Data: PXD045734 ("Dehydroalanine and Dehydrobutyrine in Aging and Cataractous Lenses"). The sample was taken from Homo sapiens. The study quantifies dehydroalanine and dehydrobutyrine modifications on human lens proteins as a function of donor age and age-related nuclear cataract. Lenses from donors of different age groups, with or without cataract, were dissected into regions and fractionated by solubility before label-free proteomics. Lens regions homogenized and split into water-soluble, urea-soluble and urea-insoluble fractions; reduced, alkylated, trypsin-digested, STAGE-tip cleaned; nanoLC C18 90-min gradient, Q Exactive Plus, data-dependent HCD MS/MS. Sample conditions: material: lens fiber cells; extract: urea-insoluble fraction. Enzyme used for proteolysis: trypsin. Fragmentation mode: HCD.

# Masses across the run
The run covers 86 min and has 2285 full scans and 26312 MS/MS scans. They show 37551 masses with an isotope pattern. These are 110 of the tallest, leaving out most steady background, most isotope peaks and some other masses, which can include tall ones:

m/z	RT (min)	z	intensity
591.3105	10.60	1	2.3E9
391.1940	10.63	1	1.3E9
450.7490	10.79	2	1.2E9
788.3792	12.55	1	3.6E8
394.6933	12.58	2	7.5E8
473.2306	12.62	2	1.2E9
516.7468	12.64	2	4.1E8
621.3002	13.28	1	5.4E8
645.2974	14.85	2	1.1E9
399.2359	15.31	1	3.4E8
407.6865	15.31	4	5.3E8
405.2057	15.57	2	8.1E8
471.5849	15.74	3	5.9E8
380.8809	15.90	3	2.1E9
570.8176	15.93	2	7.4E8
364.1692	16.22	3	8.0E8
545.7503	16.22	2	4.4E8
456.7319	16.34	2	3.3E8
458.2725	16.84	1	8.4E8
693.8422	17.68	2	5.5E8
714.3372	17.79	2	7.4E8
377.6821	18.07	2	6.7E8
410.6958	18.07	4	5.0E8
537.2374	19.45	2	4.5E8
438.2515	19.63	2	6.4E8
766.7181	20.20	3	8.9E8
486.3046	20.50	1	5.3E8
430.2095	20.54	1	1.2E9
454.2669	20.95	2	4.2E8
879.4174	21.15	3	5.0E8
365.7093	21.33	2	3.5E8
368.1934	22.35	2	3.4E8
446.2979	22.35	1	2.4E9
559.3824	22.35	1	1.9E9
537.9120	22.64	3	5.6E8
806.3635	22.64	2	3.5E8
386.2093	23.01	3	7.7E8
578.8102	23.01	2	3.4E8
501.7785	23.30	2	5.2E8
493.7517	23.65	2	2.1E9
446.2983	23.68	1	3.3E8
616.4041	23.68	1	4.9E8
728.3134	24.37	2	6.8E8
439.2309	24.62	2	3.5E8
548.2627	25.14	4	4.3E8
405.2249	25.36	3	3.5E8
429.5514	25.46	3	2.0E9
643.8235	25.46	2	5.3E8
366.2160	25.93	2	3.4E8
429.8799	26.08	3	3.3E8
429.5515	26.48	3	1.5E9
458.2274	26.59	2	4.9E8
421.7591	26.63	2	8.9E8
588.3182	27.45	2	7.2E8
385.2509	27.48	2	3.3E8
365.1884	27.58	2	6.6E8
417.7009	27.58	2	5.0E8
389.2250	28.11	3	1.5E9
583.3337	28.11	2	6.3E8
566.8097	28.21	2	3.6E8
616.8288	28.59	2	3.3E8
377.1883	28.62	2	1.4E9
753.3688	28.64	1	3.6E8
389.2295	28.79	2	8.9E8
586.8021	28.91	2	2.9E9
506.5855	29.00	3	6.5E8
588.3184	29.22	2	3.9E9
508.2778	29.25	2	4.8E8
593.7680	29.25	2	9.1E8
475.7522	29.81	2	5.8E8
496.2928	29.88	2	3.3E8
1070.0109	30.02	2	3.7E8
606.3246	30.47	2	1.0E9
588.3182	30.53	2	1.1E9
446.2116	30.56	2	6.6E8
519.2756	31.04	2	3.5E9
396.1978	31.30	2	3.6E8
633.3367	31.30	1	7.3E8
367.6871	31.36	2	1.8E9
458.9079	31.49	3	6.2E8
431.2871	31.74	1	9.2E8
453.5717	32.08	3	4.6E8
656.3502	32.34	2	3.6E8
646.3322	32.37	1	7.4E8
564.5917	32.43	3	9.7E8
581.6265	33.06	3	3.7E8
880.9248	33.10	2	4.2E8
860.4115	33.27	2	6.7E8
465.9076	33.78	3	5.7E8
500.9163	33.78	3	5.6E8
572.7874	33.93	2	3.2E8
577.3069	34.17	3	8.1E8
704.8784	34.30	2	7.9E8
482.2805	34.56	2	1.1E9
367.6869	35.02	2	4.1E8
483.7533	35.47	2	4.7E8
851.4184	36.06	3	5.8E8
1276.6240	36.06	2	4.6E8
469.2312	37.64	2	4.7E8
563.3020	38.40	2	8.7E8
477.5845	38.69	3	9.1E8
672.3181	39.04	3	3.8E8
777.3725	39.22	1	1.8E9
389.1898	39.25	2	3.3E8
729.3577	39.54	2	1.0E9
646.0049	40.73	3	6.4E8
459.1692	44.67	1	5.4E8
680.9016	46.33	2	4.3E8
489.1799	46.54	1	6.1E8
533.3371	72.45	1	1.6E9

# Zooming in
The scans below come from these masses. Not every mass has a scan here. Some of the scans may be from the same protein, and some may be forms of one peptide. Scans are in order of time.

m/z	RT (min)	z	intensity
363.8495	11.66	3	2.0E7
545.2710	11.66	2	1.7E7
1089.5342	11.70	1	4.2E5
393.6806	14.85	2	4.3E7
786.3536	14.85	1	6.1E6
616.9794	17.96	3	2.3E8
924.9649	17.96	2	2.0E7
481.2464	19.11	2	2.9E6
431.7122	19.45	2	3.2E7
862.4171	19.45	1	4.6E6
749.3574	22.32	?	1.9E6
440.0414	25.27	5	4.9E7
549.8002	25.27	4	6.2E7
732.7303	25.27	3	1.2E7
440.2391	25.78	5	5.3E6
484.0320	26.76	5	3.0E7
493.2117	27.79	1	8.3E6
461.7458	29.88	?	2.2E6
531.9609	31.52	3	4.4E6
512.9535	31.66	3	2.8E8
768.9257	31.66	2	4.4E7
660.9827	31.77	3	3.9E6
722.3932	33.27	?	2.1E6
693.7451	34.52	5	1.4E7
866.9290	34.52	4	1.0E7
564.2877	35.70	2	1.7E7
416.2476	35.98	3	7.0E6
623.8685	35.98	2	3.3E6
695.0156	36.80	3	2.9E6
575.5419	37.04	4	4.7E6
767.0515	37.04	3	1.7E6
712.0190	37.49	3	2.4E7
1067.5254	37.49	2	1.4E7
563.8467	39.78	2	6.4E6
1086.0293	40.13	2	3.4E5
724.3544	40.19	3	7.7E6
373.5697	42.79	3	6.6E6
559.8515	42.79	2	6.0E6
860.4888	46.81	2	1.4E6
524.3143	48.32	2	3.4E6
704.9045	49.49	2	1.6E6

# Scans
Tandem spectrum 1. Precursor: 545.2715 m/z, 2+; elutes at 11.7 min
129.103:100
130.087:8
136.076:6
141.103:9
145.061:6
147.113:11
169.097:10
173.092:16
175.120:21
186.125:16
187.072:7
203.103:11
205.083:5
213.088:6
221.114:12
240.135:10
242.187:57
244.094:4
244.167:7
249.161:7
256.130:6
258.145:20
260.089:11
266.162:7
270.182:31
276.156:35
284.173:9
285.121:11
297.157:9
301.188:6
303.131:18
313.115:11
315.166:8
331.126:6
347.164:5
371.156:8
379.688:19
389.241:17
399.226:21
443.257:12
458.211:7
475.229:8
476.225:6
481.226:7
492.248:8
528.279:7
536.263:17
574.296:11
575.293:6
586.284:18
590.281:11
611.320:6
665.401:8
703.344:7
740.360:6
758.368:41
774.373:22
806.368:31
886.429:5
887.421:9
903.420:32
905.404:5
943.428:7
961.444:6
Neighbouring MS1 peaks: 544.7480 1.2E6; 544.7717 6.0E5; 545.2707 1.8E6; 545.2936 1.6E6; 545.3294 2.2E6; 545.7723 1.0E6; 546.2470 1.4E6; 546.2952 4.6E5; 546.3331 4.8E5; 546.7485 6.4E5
Best candidate: GKEAEVQGDR with an M+1 precursor [99%]
Matched peaks: 169.097 b2-NH3 | 175.120 y1 | 186.125 b2 | 297.157 b3-H2O | 315.166 b3 | 347.164 y3 | 475.229 y4 | 536.263 precursor-NH3++ | 574.296 y5 | 703.344 y6 | 774.373 y7 | 903.420 y8

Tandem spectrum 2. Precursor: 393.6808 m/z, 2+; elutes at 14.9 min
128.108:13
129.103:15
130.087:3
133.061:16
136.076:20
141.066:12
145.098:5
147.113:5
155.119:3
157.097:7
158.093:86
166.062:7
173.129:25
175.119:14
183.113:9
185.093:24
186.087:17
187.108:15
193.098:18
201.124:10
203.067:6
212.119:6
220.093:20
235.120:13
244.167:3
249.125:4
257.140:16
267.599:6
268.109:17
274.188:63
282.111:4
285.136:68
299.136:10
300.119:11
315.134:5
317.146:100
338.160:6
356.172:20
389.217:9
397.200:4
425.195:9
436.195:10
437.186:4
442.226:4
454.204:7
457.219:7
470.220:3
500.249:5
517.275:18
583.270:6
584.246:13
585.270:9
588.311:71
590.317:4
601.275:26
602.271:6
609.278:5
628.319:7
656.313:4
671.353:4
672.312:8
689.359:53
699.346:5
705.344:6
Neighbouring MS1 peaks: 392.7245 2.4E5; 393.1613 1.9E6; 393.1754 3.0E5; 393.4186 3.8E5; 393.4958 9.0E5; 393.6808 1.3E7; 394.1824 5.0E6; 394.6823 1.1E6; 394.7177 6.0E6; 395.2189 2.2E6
Best candidate: (+57.02)-GAFHPSN [90%]
Matched peaks: 133.061 y1 | 158.093 a2 | 186.087 b2 | 203.067 y2-NH3 | 220.093 y2 | 299.136 y3-H2O | 300.119 y3-NH3 | 317.146 y3 | 356.172 int(AFH) | 436.195 y4-H2O | 454.204 y4 | 470.220 b4 | 583.270 y5-H2O | 584.246 y5-NH3 | 601.275 y5 | 672.312 y6

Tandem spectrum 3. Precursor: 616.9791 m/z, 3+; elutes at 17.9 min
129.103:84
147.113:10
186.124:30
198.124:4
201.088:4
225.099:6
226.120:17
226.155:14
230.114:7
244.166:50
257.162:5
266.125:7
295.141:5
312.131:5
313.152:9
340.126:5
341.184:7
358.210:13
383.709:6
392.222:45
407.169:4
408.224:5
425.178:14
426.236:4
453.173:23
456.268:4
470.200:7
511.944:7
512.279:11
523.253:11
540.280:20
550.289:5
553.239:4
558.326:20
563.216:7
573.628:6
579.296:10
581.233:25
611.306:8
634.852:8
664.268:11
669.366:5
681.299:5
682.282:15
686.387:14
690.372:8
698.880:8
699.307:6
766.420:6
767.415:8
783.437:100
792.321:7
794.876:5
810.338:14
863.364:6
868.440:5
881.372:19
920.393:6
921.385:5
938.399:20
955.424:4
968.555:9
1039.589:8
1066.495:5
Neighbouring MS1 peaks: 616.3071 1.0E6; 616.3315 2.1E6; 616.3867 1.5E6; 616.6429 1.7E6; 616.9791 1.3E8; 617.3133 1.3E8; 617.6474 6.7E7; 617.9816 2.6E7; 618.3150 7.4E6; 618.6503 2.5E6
Best candidate: (+42.01)-ASDHQTQAGKPQSLNPK [99%]
Matched peaks: 129.103 y1-H2O | 147.113 y1 | 186.124 int(GK) | 198.124 int(PQ-CO) | 201.088 b2 | 226.120 int(PQ) | 226.155 y2-H2O | 230.114 int(QT) | 244.166 y2 | 257.162 int(AGK) | 266.125 int(HQ) | 295.141 int(PQS-H2O) | 313.152 int(PQS) | 340.126 int(SDH) | 341.184 y3-NH3 | 358.210 y3 | 383.709 y7-NH3++ | 392.222 y7++ | 425.178 a4 | 426.236 int(PQSL) | 453.173 b4 | 456.268 y8++ | 511.944 y14+++ | 512.279 y14+++ M+1 | 540.280 int(PQSLN) | 550.289 y15+++ | 553.239 a5 | 558.326 y5 | 563.216 b5-H2O | 579.296 y16+++ | 581.233 b5 | 611.306 precursor-NH3+++ | 634.852 y12++ | 664.268 b6-H2O | 669.366 y6-NH3 | 682.282 b6 | 686.387 y6 | 690.372 y13-NH3++ | 698.880 y13++ | 766.420 y7-NH3 | 767.415 y14++ | 783.437 y7 | 792.321 b7-H2O | 794.876 b15-NH3++ | 810.338 b7 | 863.364 b8-H2O | 868.440 y16++ | 881.372 b8 | 920.393 b9-H2O | 938.399 b9 | 968.555 y9 | 1039.589 y10 | 1066.495 b10

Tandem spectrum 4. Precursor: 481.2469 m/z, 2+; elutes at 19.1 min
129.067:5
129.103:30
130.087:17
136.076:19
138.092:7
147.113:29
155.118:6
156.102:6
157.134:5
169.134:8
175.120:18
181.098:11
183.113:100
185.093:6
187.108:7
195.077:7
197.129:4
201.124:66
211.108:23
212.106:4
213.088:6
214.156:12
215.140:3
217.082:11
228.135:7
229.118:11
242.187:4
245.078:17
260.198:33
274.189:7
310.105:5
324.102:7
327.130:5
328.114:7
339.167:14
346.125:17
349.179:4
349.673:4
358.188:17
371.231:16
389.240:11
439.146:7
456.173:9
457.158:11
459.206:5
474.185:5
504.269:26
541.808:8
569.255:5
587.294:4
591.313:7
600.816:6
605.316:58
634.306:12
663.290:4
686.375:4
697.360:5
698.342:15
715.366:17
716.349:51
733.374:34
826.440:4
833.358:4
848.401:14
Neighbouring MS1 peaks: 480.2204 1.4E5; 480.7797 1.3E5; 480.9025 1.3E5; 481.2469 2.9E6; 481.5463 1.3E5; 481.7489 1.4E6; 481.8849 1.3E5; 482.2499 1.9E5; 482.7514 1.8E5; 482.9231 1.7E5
Best candidate: EVQTN(+0.98)ELK [99%]
Matched peaks: 129.103 y1-H2O | 130.087 y1-NH3 | 147.113 y1 | 201.124 a2 | 211.108 b2-H2O | 217.082 int(TN(+0.98)) | 228.135 int(VQ) | 229.118 b2 | 242.187 y2-H2O | 245.078 int(N(+0.98)E) | 260.198 y2 | 328.114 int(TN(+0.98)E-H2O) | 339.167 b3-H2O | 346.125 int(TN(+0.98)E) | 358.188 y6-H2O++ | 371.231 y3-H2O | 389.240 y3 | 459.206 int(TN(+0.98)EL) | 474.185 int(QTN(+0.98)E) | 504.269 y4 | 605.316 y5 | 715.366 y6-H2O | 716.349 y6-NH3 | 733.374 y6

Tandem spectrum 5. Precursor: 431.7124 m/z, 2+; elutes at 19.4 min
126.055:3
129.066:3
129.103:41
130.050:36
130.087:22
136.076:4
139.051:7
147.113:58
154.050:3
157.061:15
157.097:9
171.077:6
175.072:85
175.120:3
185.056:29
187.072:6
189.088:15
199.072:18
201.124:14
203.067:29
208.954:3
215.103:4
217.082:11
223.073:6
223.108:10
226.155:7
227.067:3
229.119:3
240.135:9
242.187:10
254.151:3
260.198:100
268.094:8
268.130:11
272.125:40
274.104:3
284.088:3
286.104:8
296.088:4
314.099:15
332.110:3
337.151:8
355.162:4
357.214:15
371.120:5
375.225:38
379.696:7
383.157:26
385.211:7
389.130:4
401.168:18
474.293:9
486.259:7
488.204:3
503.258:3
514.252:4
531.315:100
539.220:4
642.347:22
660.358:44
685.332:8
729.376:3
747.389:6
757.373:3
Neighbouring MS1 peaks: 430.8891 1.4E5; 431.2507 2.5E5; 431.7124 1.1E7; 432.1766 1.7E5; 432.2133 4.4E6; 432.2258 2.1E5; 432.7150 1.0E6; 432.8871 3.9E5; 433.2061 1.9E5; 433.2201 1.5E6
Best candidate: DSEGVDIK [99%]
Matched peaks: 129.103 y1-H2O | 130.087 y1-NH3 | 147.113 y1 | 157.097 int(GV) | 175.072 a2 | 185.056 b2-H2O | 187.072 int(EG) | 189.088 int(SE-CO) | 199.072 int(SE-H2O) | 201.124 int(DI-CO) | 203.067 b2 | 215.103 int(VD) | 217.082 int(SE) | 229.119 int(DI) | 242.187 y2-H2O | 260.198 y2 | 272.125 int(GVD) | 274.104 int(SEG) | 314.099 b3-H2O | 332.110 b3 | 357.214 y3-H2O | 371.120 b4-H2O | 375.225 y3 | 385.211 int(GVDI) | 389.130 b4 | 401.168 int(EGVD) | 474.293 y4 | 488.204 b5 | 531.315 y5 | 642.347 y6-H2O | 660.358 y6 | 729.376 y7-H2O | 747.389 y7

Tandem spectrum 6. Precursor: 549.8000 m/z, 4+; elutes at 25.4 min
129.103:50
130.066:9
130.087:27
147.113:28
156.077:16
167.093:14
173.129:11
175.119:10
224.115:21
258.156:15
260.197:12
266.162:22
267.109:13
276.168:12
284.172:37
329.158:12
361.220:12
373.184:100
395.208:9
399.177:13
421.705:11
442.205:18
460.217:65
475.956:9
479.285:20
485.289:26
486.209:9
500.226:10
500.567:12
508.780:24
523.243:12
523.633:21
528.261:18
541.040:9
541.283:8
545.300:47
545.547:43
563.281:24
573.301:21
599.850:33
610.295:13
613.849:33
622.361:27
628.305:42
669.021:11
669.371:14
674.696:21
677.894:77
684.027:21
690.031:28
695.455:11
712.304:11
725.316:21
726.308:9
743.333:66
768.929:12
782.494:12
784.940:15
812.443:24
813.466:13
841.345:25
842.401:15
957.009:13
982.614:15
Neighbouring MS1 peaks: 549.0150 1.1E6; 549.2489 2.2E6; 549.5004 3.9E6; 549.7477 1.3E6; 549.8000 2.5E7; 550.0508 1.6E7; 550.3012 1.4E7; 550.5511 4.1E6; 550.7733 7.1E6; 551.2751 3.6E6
Best candidate: RTDSLSSLRPIKVDSQEHK [99%]
Matched peaks: 129.103 y1-H2O | 130.087 y1-NH3 | 147.113 y1 | 258.156 b2 | 266.162 y2-H2O | 267.109 int(EH) | 284.172 y2 | 373.184 b3 | 395.208 y3-H2O | 421.705 y7++ | 442.205 b4-H2O | 460.217 b4 | 485.289 b13+++ | 508.780 b9++ | 523.633 b14+++ | 545.300 precursor-H2O++++ | 545.547 precursor-NH3++++ | 573.301 b5 | 610.295 y5-H2O | 613.849 b11++ | 628.305 y5 | 677.894 b12++ | 684.027 b18+++ | 725.316 y6-H2O | 726.308 y6-NH3 | 743.333 y6 | 768.929 y13++ | 784.940 b14++ | 812.443 y14++ | 842.401 y7 | 957.009 b17++

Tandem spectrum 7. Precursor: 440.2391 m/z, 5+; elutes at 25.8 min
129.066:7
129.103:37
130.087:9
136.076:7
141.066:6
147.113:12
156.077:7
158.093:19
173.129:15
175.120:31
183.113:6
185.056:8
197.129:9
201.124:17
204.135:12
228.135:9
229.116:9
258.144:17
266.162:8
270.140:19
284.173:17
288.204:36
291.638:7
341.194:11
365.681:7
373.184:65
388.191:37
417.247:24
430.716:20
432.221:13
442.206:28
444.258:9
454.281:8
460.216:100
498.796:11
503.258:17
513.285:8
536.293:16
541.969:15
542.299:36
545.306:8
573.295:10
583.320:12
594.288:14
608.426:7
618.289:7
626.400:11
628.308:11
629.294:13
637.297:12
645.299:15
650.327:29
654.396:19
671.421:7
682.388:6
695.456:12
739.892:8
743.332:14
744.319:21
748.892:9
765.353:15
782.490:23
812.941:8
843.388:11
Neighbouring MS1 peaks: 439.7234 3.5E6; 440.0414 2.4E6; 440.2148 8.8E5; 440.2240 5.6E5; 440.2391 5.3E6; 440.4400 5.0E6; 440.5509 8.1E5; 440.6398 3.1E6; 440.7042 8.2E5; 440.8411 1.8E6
Relative to scan 6, this peptide measures about 0.99 Da heavier. The peaks in common include scan 6's b3, b4, y1 and y2. Moved by the same mass, divided by the ion's charge: that scan's y5 to 629.294, y6 to 744.319, y7 to 843.388, y14++ to 812.941.
Best candidate: RTDSLSSLRPIKVDSQ(+0.98)EHK [90%]
Matched peaks: 129.103 y1-H2O | 130.087 y1-NH3 | 147.113 y1 | 266.162 y2-H2O | 284.173 y2 | 373.184 b3 | 432.221 a4 | 442.206 b4-H2O | 444.258 int(SSLR) | 454.281 int(SLRP) | 460.216 b4 | 513.285 y13+++ | 542.299 y14+++ | 629.294 y5 | 744.319 y6 | 812.941 y14++ | 843.388 y7

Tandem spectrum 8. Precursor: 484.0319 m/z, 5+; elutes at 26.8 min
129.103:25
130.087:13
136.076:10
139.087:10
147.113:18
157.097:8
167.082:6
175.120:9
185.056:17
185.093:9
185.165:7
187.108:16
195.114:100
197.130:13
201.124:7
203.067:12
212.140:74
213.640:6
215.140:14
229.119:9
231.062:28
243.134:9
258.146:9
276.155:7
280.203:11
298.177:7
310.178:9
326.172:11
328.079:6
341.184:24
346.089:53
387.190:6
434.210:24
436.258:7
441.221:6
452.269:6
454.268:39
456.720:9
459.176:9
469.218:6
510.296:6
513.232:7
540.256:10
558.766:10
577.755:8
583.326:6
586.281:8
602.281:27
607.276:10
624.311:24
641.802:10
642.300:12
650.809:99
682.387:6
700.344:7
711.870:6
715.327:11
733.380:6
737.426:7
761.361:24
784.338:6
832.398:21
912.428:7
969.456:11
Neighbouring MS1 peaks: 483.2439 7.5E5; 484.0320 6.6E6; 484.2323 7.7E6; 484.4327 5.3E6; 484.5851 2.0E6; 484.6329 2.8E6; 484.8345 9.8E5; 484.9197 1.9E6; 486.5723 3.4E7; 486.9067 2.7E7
Best candidate: (+57.02)-KMEIIDDDVPSFHAHGYQEK [35%]; KME(+57.02)IIDDDVPSFHAHGYQEK [5%]; KMEIIDD(+57.02)DVPSFHAHGYQEK [5%]; KMEIIDDD(+57.02)VPSFHAHGYQEK [5%]
Matched peaks (best match): 129.103 y1-H2O | 130.087 y1-NH3 | 136.076 imm Y | 147.113 y1 | 258.146 y2-H2O | 276.155 y2 | 346.089 int(DDD) | 387.190 y3-NH3 | 434.210 y11+++ | 459.176 int(IDDD) | 469.218 int(PSFH) | 540.256 int(PSFHA) | 558.766 b9++ | 602.281 y10++ | 607.276 y5-NH3 | 641.802 b11-H2O++ | 642.300 b11-NH3++ | 650.809 b11++ | 700.344 y12++ | 761.361 y6 | 832.398 y7 | 969.456 y8

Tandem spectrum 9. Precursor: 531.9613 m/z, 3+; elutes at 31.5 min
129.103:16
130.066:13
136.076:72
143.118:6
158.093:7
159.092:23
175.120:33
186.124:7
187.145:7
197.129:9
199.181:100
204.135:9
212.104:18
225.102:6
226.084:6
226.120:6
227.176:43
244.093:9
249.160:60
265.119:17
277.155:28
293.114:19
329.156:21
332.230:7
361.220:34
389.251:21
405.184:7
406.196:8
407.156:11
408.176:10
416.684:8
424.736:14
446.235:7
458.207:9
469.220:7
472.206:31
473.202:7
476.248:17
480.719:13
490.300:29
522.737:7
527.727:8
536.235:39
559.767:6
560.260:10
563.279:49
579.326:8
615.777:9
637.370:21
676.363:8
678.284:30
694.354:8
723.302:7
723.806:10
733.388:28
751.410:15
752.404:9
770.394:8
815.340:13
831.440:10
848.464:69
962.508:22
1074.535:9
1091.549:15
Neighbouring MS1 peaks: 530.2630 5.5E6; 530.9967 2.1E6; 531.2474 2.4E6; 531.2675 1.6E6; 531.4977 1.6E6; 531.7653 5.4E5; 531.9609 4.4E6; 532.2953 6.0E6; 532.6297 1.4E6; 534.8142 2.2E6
Best candidate: IILYENPNFTGKK(+57.02) [55%]; IILYENPNFTGK(+57.02)K [20%]
Matched peaks (best match): 136.076 imm Y | 186.124 y1-H2O | 199.181 a2 | 204.135 y1 | 212.104 int(NP) | 226.084 int(EN-H2O) | 227.176 b2 | 244.093 int(EN) | 249.160 int(LY-CO) | 265.119 int(YE-CO) | 277.155 int(LY) | 293.114 int(YE) | 332.230 y2 | 389.251 y3 | 406.196 int(LYE) | 407.156 int(YEN) | 424.736 y7++ | 490.300 y4 | 637.370 y5 | 751.410 y6 | 831.440 y7-NH3 | 848.464 y7 | 962.508 y8 | 1091.549 y9

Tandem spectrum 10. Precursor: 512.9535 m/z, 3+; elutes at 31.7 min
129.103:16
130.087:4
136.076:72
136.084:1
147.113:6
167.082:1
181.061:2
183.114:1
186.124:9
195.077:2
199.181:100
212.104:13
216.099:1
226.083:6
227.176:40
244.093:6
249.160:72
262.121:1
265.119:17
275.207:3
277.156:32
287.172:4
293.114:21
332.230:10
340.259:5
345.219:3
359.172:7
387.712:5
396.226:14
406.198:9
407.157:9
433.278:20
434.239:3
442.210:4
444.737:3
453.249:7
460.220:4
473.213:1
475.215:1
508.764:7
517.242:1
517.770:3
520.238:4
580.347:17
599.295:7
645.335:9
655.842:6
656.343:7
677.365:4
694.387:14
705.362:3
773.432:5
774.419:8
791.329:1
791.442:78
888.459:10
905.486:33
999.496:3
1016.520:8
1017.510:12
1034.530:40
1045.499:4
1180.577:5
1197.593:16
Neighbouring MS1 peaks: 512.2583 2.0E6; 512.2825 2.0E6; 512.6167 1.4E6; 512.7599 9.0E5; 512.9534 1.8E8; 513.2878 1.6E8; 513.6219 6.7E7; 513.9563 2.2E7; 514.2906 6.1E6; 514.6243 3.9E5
Best candidate: IILYENPNFTGKK [99%]
Matched peaks: 129.103 y1-H2O | 130.087 y1-NH3 | 136.076 imm Y | 147.113 y1 | 186.124 int(GK) | 199.181 a2 | 212.104 int(NP) | 216.099 int(EN-CO) | 226.083 int(EN-H2O) | 227.176 b2 | 244.093 int(EN) | 249.160 int(LY-CO) | 262.121 int(NF) | 265.119 int(YE-CO) | 275.207 y2 | 277.156 int(LY) | 287.172 int(TGK) | 293.114 int(YE) | 332.230 y3 | 340.259 b3 | 359.172 int(PNF) | 387.712 y7-NH3++ | 396.226 y7++ | 406.198 int(LYE) | 407.157 int(YEN) | 433.278 y4 | 434.239 int(FTGK) | 444.737 y8-NH3++ | 453.249 y8++ | 460.220 int(PNFT) | 473.213 int(NPNF) | 508.764 y9-H2O++ | 517.242 int(PNFTG) | 517.770 y9++ | 520.238 int(LYEN) | 580.347 y5 | 599.295 y10++ | 645.335 int(PNFTGK) | 655.842 y11++ | 656.343 y11++ M+1 | 677.365 y6-NH3 | 694.387 y6 | 773.432 y7-H2O | 774.419 y7-NH3 | 791.442 y7 | 888.459 y8-NH3 | 905.486 y8 | 1016.520 y9-H2O | 1017.510 y9-NH3 | 1034.530 y9 | 1180.577 y10-NH3 | 1197.593 y10

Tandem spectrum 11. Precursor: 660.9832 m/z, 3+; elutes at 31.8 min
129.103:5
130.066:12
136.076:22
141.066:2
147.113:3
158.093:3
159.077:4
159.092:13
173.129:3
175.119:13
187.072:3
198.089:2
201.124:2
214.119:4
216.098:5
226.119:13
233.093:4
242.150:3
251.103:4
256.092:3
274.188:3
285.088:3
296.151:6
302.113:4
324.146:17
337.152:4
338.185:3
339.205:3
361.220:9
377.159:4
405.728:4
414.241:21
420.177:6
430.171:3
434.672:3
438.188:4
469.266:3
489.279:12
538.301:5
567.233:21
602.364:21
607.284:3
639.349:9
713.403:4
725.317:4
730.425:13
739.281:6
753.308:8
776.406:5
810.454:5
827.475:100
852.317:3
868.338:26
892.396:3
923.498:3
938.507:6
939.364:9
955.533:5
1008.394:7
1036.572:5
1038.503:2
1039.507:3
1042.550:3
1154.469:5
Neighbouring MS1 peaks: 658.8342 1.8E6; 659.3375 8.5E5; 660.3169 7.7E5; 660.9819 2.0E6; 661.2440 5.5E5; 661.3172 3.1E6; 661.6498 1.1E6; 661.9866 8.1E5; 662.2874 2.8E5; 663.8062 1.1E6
Best candidate: HWNEWDASQPQLQSVR [99%]
Matched peaks: 141.066 int(AS-H2O) | 158.093 y1-NH3 | 159.077 int(AS) | 159.092 imm W | 175.119 y1 | 187.072 int(DA) | 198.089 int(SQ-H2O) | 216.098 int(SQ) | 226.119 int(QP) | 242.150 int(QL) | 274.188 y2 | 296.151 a2 | 302.113 int(WD) | 324.146 b2 | 339.205 int(PQL) | 361.220 y3 | 377.159 b5++ | 405.728 y7-NH3++ | 414.241 y7++ | 420.177 b3-H2O | 430.171 int(WNE) | 434.672 b6++ | 438.188 b3 | 469.266 y8-H2O++ | 489.279 y4 | 567.233 b4 | 602.364 y5 | 713.403 y6-NH3 | 725.317 a5 | 730.425 y6 | 753.308 b5 | 810.454 y7-NH3 | 827.475 y7 | 868.338 b6 | 938.507 y8-NH3 | 939.364 b7 | 955.533 y8 | 1008.394 b8-H2O | 1154.469 b9

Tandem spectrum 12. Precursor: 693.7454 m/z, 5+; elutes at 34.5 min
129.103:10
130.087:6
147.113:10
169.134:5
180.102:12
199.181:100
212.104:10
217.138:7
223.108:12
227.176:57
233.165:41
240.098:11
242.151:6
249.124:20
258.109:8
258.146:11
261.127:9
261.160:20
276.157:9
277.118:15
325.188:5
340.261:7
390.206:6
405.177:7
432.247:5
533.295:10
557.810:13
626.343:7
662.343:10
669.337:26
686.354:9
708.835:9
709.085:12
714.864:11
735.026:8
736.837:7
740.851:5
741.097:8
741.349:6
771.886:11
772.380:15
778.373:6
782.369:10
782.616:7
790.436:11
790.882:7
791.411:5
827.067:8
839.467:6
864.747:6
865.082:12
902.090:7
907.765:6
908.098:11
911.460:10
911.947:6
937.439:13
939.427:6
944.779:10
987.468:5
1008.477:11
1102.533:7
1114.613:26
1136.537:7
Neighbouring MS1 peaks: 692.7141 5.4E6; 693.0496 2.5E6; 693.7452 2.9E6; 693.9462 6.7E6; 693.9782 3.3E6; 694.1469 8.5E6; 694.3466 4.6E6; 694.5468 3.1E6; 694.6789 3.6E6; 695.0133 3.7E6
Best candidate: IIIFEQENFQGHSHELNGPC(+57.02)PNLKETGVEK [99%]
Matched peaks: 129.103 y1-H2O | 130.087 y1-NH3 | 147.113 y1 | 199.181 a2 | 212.104 int(PN) | 227.176 b2 | 233.165 int(IF-CO) | 240.098 int(EQ-H2O) | 249.124 int(FE-CO) | 258.109 int(EQ) | 258.146 y2-H2O | 261.160 int(IF) | 276.157 y2 | 277.118 int(FE) | 325.188 int(PNL) | 340.261 b3 | 390.206 int(IFE) | 405.177 int(FEQ) | 432.247 y4 | 533.295 y5 | 557.810 y10++ | 662.343 y6 | 686.354 y12++ | 714.864 y13++ | 735.026 y20+++ | 771.886 y14++ | 772.380 b13++ | 790.436 y7 | 864.747 y23+++ | 865.082 y23+++ M+1 | 907.765 y24+++ | 908.098 y24+++ M+1 | 1114.613 y10

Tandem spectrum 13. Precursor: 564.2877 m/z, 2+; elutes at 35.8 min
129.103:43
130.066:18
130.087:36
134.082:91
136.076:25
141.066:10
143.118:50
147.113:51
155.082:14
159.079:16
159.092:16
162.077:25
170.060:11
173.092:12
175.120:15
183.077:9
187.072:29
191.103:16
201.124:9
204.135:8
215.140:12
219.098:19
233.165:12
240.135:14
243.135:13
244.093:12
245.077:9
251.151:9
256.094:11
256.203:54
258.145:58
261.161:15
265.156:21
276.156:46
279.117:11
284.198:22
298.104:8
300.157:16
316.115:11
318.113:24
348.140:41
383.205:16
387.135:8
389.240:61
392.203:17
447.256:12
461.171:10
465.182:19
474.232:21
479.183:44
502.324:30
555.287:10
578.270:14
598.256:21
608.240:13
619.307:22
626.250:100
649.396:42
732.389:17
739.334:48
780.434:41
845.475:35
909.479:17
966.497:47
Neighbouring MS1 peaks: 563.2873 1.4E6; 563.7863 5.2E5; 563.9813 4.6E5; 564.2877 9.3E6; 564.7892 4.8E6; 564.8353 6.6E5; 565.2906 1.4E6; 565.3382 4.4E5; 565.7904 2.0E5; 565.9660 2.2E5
Best candidate: MELITILEK, carrying a calcium ion in place of two protons (+37.947 Da) at an undetermined site [90%]
Matched peaks: 129.103 y1-H2O | 130.087 y1-NH3 | 147.113 y1 | 258.145 y2-H2O | 276.156 y2 | 389.240 y3 | 502.324 y4 | 555.287 precursor-H2O++ | 598.256 a5 | 608.240 b5-H2O | 626.250 b5 | 739.334 b6

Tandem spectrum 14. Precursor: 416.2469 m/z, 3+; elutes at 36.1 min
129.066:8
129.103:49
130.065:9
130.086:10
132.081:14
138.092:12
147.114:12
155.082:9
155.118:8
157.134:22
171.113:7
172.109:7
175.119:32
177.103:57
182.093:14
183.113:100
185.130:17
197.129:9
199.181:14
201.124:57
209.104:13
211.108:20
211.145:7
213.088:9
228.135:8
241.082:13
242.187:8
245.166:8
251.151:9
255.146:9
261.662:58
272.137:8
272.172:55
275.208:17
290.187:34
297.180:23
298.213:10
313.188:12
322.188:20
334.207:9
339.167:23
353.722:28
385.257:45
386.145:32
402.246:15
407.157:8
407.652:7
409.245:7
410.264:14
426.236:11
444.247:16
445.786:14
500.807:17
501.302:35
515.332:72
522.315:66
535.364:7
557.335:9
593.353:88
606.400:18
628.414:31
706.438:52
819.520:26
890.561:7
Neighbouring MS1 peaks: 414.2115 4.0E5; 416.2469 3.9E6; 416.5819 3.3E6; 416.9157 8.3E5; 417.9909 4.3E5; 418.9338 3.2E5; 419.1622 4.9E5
Best candidate: EVQALLAHLPR [99%]
Matched peaks: 157.134 int(AL-CO) | 175.119 y1 | 185.130 int(AL) | 201.124 a2 | 209.104 int(AH) | 211.108 b2-H2O | 211.145 int(LP) | 228.135 int(VQ) | 251.151 int(HL) | 255.146 y2-NH3 | 261.662 y4++ | 272.172 y2 | 297.180 y5++ | 298.213 int(ALL) | 313.188 int(QAL) | 322.188 int(LAH) | 339.167 b3-H2O | 353.722 y6++ | 385.257 y3 | 410.264 y7++ | 445.786 y8++ | 501.302 y9-NH3++ | 522.315 y4 | 593.353 y5 | 706.438 y6 | 819.520 y7 | 890.561 y8

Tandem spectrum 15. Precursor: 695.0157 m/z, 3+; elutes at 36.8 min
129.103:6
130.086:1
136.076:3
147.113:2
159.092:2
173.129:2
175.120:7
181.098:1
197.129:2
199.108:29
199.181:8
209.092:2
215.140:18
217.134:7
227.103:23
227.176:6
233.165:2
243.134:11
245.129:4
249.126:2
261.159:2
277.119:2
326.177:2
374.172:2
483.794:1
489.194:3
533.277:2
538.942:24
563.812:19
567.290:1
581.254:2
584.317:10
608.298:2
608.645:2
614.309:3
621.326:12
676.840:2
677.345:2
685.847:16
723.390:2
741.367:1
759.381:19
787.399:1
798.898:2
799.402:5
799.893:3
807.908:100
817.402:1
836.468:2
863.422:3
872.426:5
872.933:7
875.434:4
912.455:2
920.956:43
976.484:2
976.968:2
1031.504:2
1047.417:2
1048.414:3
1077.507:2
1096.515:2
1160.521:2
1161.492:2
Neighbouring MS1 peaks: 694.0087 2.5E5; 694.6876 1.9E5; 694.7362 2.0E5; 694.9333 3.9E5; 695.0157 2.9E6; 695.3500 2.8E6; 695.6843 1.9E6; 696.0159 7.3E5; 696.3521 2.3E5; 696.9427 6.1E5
Best candidate: IEPEPFEN(+0.98)C(+57.02)LLRPGSPAR [99%]
Matched peaks: 175.120 y1 | 199.108 int(EP-CO) | 199.181 int(LL-CO) | 209.092 int(EP-H2O) | 215.140 a2 | 217.134 int(PF-CO) | 227.103 int(EP) | 227.176 int(LL) | 243.134 b2 | 245.129 int(PF) | 249.126 int(FE-CO) | 277.119 int(FE) | 374.172 int(EPF) | 483.794 y9++ | 563.812 y10++ | 567.290 y6-NH3 | 584.317 y6 | 614.309 y16+++ | 621.326 y11++ | 676.840 y12-H2O++ | 677.345 y12-H2O++ M+1 | 685.847 y12++ | 723.390 y7-NH3 | 741.367 b12-H2O++ | 759.381 y13++ | 798.898 b13++ | 799.402 y14-NH3++ | 807.908 y14++ | 836.468 y8-NH3 | 863.422 y15-H2O++ | 872.426 y15++ | 872.933 y15++ M+1 | 920.956 y16++ | 976.968 y17-NH3++

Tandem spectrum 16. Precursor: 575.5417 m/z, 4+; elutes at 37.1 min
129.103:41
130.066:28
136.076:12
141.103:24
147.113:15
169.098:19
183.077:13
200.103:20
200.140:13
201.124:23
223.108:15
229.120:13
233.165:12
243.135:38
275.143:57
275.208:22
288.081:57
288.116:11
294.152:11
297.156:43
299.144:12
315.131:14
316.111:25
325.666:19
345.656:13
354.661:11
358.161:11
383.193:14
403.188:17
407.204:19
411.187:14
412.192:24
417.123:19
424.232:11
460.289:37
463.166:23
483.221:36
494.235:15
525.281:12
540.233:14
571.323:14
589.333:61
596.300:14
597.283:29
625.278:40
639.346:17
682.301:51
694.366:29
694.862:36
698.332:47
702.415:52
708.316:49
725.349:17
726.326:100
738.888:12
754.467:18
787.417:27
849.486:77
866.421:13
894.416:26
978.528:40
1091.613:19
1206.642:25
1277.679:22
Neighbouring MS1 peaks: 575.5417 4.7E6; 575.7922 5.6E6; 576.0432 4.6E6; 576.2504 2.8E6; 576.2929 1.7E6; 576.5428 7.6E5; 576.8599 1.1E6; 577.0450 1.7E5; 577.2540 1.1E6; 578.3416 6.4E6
Best candidate: SYRSMTPAQADLEFLENAKK [99%]
Matched peaks: 129.103 y1-H2O | 136.076 imm Y | 141.103 int(PA-CO) | 147.113 y1 | 169.098 int(PA) | 200.103 int(AQ) | 200.140 int(AK) | 201.124 int(DL-CO) | 223.108 a2 | 229.120 int(DL) | 243.135 int(LE) | 275.208 y2 | 297.156 int(PAQ) | 315.131 int(QAD) | 354.661 b6-H2O++ | 358.161 int(DLE) | 403.188 b7-H2O++ | 407.204 b3 | 412.192 b7++ | 460.289 y4 | 483.221 int(PAQAD) | 494.235 b4 | 525.281 y14+++ | 571.323 y5-H2O | 589.333 y5 | 597.283 a5 | 625.278 b5 | 639.346 y11++ | 694.366 y12-H2O++ | 694.862 y12-NH3++ | 698.332 a6 | 702.415 y6 | 708.316 b6-H2O | 726.326 b6 | 738.888 y13++ | 787.417 y14++ | 849.486 y7 | 866.421 a8 | 894.416 b8 | 978.528 y8 | 1091.613 y9 | 1206.642 y10 | 1277.679 y11

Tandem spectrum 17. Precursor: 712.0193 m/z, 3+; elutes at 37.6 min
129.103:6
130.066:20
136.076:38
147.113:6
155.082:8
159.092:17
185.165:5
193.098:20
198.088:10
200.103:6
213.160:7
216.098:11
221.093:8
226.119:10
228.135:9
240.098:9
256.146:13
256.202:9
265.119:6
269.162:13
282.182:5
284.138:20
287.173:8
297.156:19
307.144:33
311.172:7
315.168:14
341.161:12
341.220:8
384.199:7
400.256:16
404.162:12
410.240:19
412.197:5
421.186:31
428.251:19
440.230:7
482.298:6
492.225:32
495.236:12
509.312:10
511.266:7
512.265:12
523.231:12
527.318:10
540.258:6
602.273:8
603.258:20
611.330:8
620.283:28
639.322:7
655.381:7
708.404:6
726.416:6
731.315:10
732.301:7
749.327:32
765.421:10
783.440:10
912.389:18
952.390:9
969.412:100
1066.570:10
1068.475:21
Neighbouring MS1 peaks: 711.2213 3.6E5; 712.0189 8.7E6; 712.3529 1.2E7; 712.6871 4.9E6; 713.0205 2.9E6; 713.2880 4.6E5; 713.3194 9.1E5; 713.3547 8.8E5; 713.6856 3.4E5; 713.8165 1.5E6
Best candidate: AGSVLVQAGPWVGYEQANC(+57.02)K [99%]
Matched peaks: 129.103 y1-H2O | 136.076 imm Y | 147.113 y1 | 155.082 int(GP) | 159.092 imm W | 185.165 int(VL-CO) | 193.098 int(GY-CO) | 198.088 b3-H2O | 200.103 int(QA) | 213.160 int(VL) | 216.098 b3 | 221.093 int(GY) | 226.119 int(AGP) | 228.135 int(VQ) | 256.146 int(PW-CO) | 284.138 int(PW) | 287.173 a4 | 297.156 b4-H2O | 307.144 y2 | 315.168 b4 | 341.161 int(GPW) | 341.220 int(LVQ) | 400.256 a5 | 404.162 y3-NH3 | 410.240 b5-H2O | 412.197 int(AGPW) | 421.186 y3 | 428.251 b5 | 440.230 int(GPWV) | 492.225 y4 | 509.312 b6-H2O | 527.318 b6 | 603.258 y5-NH3 | 620.283 y5 | 655.381 b7 | 708.404 b8-H2O | 726.416 b8 | 731.315 y6-H2O | 732.301 y6-NH3 | 749.327 y6 | 765.421 b9-H2O | 783.440 b9 | 912.389 y7 | 952.390 y8-NH3 | 969.412 y8 | 1066.570 b11 | 1068.475 y9

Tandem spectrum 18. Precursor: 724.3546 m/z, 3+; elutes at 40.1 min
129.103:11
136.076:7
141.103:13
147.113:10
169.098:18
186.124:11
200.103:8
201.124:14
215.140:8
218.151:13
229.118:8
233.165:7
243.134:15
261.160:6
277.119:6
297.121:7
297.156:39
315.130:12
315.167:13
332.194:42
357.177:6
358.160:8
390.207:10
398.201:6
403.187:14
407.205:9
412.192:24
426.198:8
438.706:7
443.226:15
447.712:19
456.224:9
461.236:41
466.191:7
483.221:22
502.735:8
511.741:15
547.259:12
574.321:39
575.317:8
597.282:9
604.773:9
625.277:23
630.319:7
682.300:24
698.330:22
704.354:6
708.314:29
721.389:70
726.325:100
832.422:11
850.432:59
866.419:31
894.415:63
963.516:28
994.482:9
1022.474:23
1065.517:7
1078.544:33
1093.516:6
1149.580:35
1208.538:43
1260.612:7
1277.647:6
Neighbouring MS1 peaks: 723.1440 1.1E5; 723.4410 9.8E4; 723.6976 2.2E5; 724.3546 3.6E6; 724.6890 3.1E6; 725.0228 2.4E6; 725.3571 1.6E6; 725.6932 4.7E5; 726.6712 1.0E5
Compared with scan 16, the neutral mass is about 128.10 Da lighter. The peaks in common include that scan's b3, b5, b6, b7++, b8 and y1. Moved by the same mass: scan 16's y4 to 332.194 (y3 here), y5 to 461.236 (y4 here), y6 to 574.321 (y5 here), y7 to 721.389 (y6 here), y8 to 850.432 (y7 here).
Best candidate: SYRSMTPAQADLEFLENAK [99%]
Matched peaks: 129.103 y1-H2O | 136.076 imm Y | 141.103 int(PA-CO) | 147.113 y1 | 169.098 int(PA) | 200.103 int(AQ) | 201.124 y2-NH3 | 215.140 int(LE-CO) | 218.151 y2 | 229.118 int(DL) | 233.165 int(FL-CO) | 243.134 int(LE) | 261.160 int(FL) | 277.119 int(EF) | 297.156 int(PAQ) | 315.130 int(QAD) | 315.167 y3-NH3 | 332.194 y3 | 357.177 int(LEN) | 358.160 int(DLE) | 398.201 int(TPAQ) | 403.187 b7-H2O++ | 407.205 b3 | 412.192 b7++ | 438.706 b8-H2O++ | 443.226 y4-H2O | 447.712 b8++ | 461.236 y4 | 483.221 int(PAQAD) | 502.735 b9-H2O++ | 511.741 b9++ | 547.259 b10++ | 574.321 y5 | 597.282 a5 | 604.773 b11++ | 625.277 b5 | 630.319 y11-H2O++ | 698.330 a6 | 708.314 b6-H2O | 721.389 y6 | 726.325 b6 | 832.422 y7-H2O | 850.432 y7 | 866.419 a8 | 894.415 b8 | 963.516 y8 | 994.482 a9 | 1022.474 b9 | 1065.517 a10 | 1078.544 y9 | 1093.516 b10 | 1149.580 y10 | 1208.538 b11 | 1260.612 y11-NH3 | 1277.647 y11

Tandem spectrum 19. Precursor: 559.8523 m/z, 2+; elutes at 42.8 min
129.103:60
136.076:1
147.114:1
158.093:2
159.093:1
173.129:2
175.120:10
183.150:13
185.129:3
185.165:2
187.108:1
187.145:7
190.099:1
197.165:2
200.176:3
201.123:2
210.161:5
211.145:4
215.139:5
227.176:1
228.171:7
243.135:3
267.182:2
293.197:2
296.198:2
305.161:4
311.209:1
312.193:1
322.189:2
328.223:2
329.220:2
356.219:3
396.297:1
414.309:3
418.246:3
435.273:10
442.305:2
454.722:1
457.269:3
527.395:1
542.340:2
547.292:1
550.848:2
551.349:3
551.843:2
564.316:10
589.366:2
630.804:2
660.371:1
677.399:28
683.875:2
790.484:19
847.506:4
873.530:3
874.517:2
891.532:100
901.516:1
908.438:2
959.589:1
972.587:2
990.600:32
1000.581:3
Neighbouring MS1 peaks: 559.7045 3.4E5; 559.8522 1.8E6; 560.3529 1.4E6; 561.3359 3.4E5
Best candidate: KVTILELFR [99%]
Matched peaks: 158.093 y1-NH3 | 173.129 int(VT-CO) | 175.120 y1 | 187.145 int(TI-CO) | 200.176 a2 | 201.123 int(VT) | 210.161 b2-H2O | 211.145 b2-NH3 | 215.139 int(TI) | 227.176 int(IL) | 228.171 b2 | 243.135 int(LE) | 305.161 y2-NH3 | 311.209 b3-H2O | 312.193 b3-NH3 | 322.189 y2 | 328.223 int(TIL) | 329.220 b3 | 356.219 int(ILE) | 414.309 a4 | 418.246 y3-NH3 | 435.273 y3 | 442.305 b4 | 457.269 int(TILE) | 547.292 y4-NH3 | 550.848 precursor-H2O++ | 551.349 precursor-H2O++ M+1 | 564.316 y4 | 660.371 y5-NH3 | 677.399 y5 | 790.484 y6 | 873.530 y7-H2O | 891.532 y7 | 972.587 y8-H2O | 990.600 y8

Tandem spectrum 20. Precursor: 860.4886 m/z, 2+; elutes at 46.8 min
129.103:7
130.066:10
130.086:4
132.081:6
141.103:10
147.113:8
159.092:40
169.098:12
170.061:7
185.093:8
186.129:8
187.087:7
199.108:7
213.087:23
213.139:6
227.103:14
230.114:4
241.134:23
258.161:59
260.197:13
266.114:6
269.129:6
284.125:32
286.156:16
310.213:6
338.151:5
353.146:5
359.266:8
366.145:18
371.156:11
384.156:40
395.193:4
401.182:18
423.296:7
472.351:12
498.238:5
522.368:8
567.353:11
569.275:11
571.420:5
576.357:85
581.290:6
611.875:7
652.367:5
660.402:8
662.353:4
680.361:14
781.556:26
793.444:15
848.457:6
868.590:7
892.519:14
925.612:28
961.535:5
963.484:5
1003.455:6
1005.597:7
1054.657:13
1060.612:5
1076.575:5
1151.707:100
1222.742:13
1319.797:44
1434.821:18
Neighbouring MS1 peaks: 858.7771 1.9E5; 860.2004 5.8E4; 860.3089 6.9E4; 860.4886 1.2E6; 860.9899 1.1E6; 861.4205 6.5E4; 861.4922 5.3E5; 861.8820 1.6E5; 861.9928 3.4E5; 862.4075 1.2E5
Best candidate: WVDPAPEGSPLVLVLK [99%]
Matched peaks: 129.103 y1-H2O | 130.086 y1-NH3 | 141.103 int(PA-CO) | 147.113 y1 | 159.092 imm W | 169.098 int(PA) | 185.093 int(SP) | 199.108 int(PE-CO) | 213.087 int(DP) | 227.103 int(PE) | 258.161 a2 | 260.197 y2 | 284.125 int(DPA) | 286.156 b2 | 310.213 int(PLV) | 359.266 y3 | 371.156 int(PEGS) | 395.193 int(PAPE) | 401.182 b3 | 423.296 int(PLVL) | 472.351 y4 | 498.238 b4 | 522.368 int(PLVLV) | 567.353 y11-H2O++ | 569.275 b5 | 571.420 y5 | 576.357 y11++ | 581.290 int(PEGSPL) | 611.875 y12++ | 660.402 y13++ | 781.556 y7 | 868.590 y8 | 925.612 y9 | 1054.657 y10 | 1151.707 y11 | 1222.742 y12 | 1319.797 y13 | 1434.821 y14

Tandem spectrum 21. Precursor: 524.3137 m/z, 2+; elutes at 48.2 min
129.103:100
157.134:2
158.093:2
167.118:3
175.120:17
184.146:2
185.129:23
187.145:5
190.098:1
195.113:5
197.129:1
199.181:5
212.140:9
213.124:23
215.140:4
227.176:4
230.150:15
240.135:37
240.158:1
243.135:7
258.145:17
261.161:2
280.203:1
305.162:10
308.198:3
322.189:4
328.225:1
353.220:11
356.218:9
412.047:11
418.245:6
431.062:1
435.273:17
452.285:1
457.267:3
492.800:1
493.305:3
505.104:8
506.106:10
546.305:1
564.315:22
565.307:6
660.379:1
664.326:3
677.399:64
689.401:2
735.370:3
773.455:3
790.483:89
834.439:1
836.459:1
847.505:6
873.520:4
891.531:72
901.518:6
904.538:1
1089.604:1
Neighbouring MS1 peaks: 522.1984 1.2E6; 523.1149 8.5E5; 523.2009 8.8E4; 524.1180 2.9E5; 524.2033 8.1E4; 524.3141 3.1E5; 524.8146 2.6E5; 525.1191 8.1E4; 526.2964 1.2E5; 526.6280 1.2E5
Relative to scan 19, the neutral mass is about 71.08 Da lighter. The peaks in common include scan 19's y1, y2, y3, y4, y5, y6 and y7. Moved by the same mass: scan 19's b3 to 258.145 (b2 here).
Best candidate: (+57.02)-VTILELFR [90%]
Matched peaks: 129.103 a1 | 158.093 y1-NH3 | 175.120 y1 | 187.145 int(TI-CO) | 197.129 int(TI-H2O) | 199.181 int(IL-CO) | 215.140 int(TI) | 227.176 int(IL) | 230.150 a2 | 240.135 b2-H2O | 243.135 int(LE) | 258.145 b2 | 261.161 int(LF) | 305.162 y2-NH3 | 322.189 y2 | 328.225 int(TIL) | 353.220 b3-H2O | 356.218 int(ILE) | 418.245 y3-NH3 | 435.273 y3 | 457.267 int(TILE) | 546.305 y4-H2O | 564.315 y4 | 660.379 y5-NH3 | 677.399 y5 | 773.455 y6-NH3 | 790.483 y6 | 891.531 y7

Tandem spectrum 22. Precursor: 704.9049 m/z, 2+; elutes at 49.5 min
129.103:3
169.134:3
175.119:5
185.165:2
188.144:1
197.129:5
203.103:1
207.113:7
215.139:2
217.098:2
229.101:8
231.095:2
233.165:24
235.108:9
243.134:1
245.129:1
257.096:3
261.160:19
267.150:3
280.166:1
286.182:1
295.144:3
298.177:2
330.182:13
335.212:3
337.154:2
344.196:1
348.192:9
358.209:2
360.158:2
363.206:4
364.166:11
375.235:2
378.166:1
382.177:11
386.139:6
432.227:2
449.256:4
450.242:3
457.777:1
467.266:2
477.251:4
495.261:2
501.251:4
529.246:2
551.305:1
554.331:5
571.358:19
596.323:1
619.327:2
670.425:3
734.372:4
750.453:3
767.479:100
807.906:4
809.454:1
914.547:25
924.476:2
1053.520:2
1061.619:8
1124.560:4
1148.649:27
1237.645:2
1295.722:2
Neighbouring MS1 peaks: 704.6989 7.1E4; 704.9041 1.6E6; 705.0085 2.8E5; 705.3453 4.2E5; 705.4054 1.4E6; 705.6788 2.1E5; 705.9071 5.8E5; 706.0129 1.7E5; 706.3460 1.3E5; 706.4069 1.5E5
Best candidate: IFSFFPVPVTVR [99%]
Matched peaks: 169.134 int(PV-CO) | 175.119 y1 | 197.129 int(PV) | 207.113 int(FS-CO) | 217.098 int(FS-H2O) | 233.165 a2 | 235.108 int(FS) | 245.129 int(FP) | 261.160 b2 | 267.150 int(FF-CO) | 280.166 int(PVT-H2O) | 295.144 int(FF) | 298.177 int(PVT) | 330.182 b3-H2O | 344.196 int(FPV) | 348.192 b3 | 358.209 y3-NH3 | 364.166 int(FSF-H2O) | 375.235 y3 | 382.177 int(FSF) | 457.777 y8++ | 467.266 a4 | 477.251 b4-H2O | 495.261 b4 | 529.246 int(FSFF) | 554.331 y5-NH3 | 571.358 y5 | 670.425 y6 | 750.453 y7-NH3 | 767.479 y7 | 914.547 y8 | 1061.619 y9 | 1148.649 y10 | 1295.722 y11

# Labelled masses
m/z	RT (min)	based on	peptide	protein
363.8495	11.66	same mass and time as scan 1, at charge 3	GKEAEVQGDR with an M+1 precursor	PRX
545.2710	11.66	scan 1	GKEAEVQGDR with an M+1 precursor	PRX
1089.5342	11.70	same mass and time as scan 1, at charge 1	GKEAEVQGDR with an M+1 precursor	PRX
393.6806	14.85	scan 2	(+57.02)-GAFHPSN	CRYBB2
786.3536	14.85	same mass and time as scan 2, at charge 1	(+57.02)-GAFHPSN	CRYBB2
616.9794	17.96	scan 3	(+42.01)-ASDHQTQAGKPQSLNPK	CRYBB2
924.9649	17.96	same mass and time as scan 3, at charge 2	(+42.01)-ASDHQTQAGKPQSLNPK	CRYBB2
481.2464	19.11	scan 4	EVQTN(+0.98)ELK	EPB41L2
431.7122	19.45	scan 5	DSEGVDIK	EPB41L2
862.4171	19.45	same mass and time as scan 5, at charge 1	DSEGVDIK	EPB41L2
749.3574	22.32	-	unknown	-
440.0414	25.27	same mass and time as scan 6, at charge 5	RTDSLSSLRPIKVDSQEHK	CRYBB2
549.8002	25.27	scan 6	RTDSLSSLRPIKVDSQEHK	CRYBB2
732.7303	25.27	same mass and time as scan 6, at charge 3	RTDSLSSLRPIKVDSQEHK	CRYBB2
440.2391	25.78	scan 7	RTDSLSSLRPIKVDSQ(+0.98)EHK	CRYBB2
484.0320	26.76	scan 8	(+57.02)-KMEIIDDDVPSFHAHGYQEK (only a guess)	CRYBB2, if the peptide is right
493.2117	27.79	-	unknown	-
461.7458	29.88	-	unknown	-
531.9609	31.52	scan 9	IILYENPNFTGKK(+57.02) (uncertain)	CRYBB2, if the peptide is right
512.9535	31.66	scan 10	IILYENPNFTGKK	CRYBB2
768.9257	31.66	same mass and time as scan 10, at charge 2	IILYENPNFTGKK	CRYBB2
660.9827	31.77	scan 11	HWNEWDASQPQLQSVR	CRYBB3
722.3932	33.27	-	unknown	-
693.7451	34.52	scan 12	IIIFEQENFQGHSHELNGPC(+57.02)PNLKETGVEK	CRYBB2
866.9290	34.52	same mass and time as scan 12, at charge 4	IIIFEQENFQGHSHELNGPC(+57.02)PNLKETGVEK	CRYBB2
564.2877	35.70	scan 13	MELITILEK with a calcium ion in place of two protons (+37.947 Da) (unlocalised)	KPNB1
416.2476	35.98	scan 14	EVQALLAHLPR	PIP5KL1
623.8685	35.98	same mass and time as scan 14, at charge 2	EVQALLAHLPR	PIP5KL1
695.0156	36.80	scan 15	IEPEPFEN(+0.98)C(+57.02)LLRPGSPAR	GSS
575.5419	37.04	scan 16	SYRSMTPAQADLEFLENAKK	EPB41
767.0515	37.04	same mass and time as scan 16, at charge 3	SYRSMTPAQADLEFLENAKK	EPB41
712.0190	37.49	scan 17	AGSVLVQAGPWVGYEQANC(+57.02)K	CRYBB2
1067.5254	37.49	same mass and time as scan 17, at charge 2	AGSVLVQAGPWVGYEQANC(+57.02)K	CRYBB2
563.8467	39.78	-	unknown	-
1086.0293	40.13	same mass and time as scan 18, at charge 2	SYRSMTPAQADLEFLENAK	EPB41
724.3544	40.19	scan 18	SYRSMTPAQADLEFLENAK	EPB41
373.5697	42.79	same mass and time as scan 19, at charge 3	KVTILELFR	SLC2A1
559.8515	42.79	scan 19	KVTILELFR	SLC2A1
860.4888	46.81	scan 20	WVDPAPEGSPLVLVLK	PIP5KL1
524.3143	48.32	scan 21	(+57.02)-VTILELFR	SLC2A1
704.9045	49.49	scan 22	IFSFFPVPVTVR	ANKH

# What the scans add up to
- Scans 2, 3, 6, 7, 10, 12 and 17: 6 peptides of Beta-crystallin B2 (CRYBB2, P43320). These scans cover residues 2-68, 90-121 and 199-205 of its 205 residues. Scans 8 and 9 may belong here too.
- Scans 4 and 5: 2 peptides of Band 4.1-like protein 2 (EPB41L2, O43491). These scans cover residues 196-203 and 413-420 of its 1005 residues.
- Scans 14 and 20: 2 peptides of Phosphatidylinositol 4-phosphate 5-kinase-like protein 1 (PIP5KL1, Q5T9C9). These scans cover residues 159-169 and 228-243 of its 394 residues.
- Scans 16 and 18: 2 peptides of Protein 4.1 (EPB41, P11171). These scans cover residues 373-392 of its 864 residues.
- Scans 19 and 21: 2 peptides of Solute carrier family 2, facilitated glucose transporter member 1 (SLC2A1, P11166). These scans cover residues 256-264 of its 492 residues.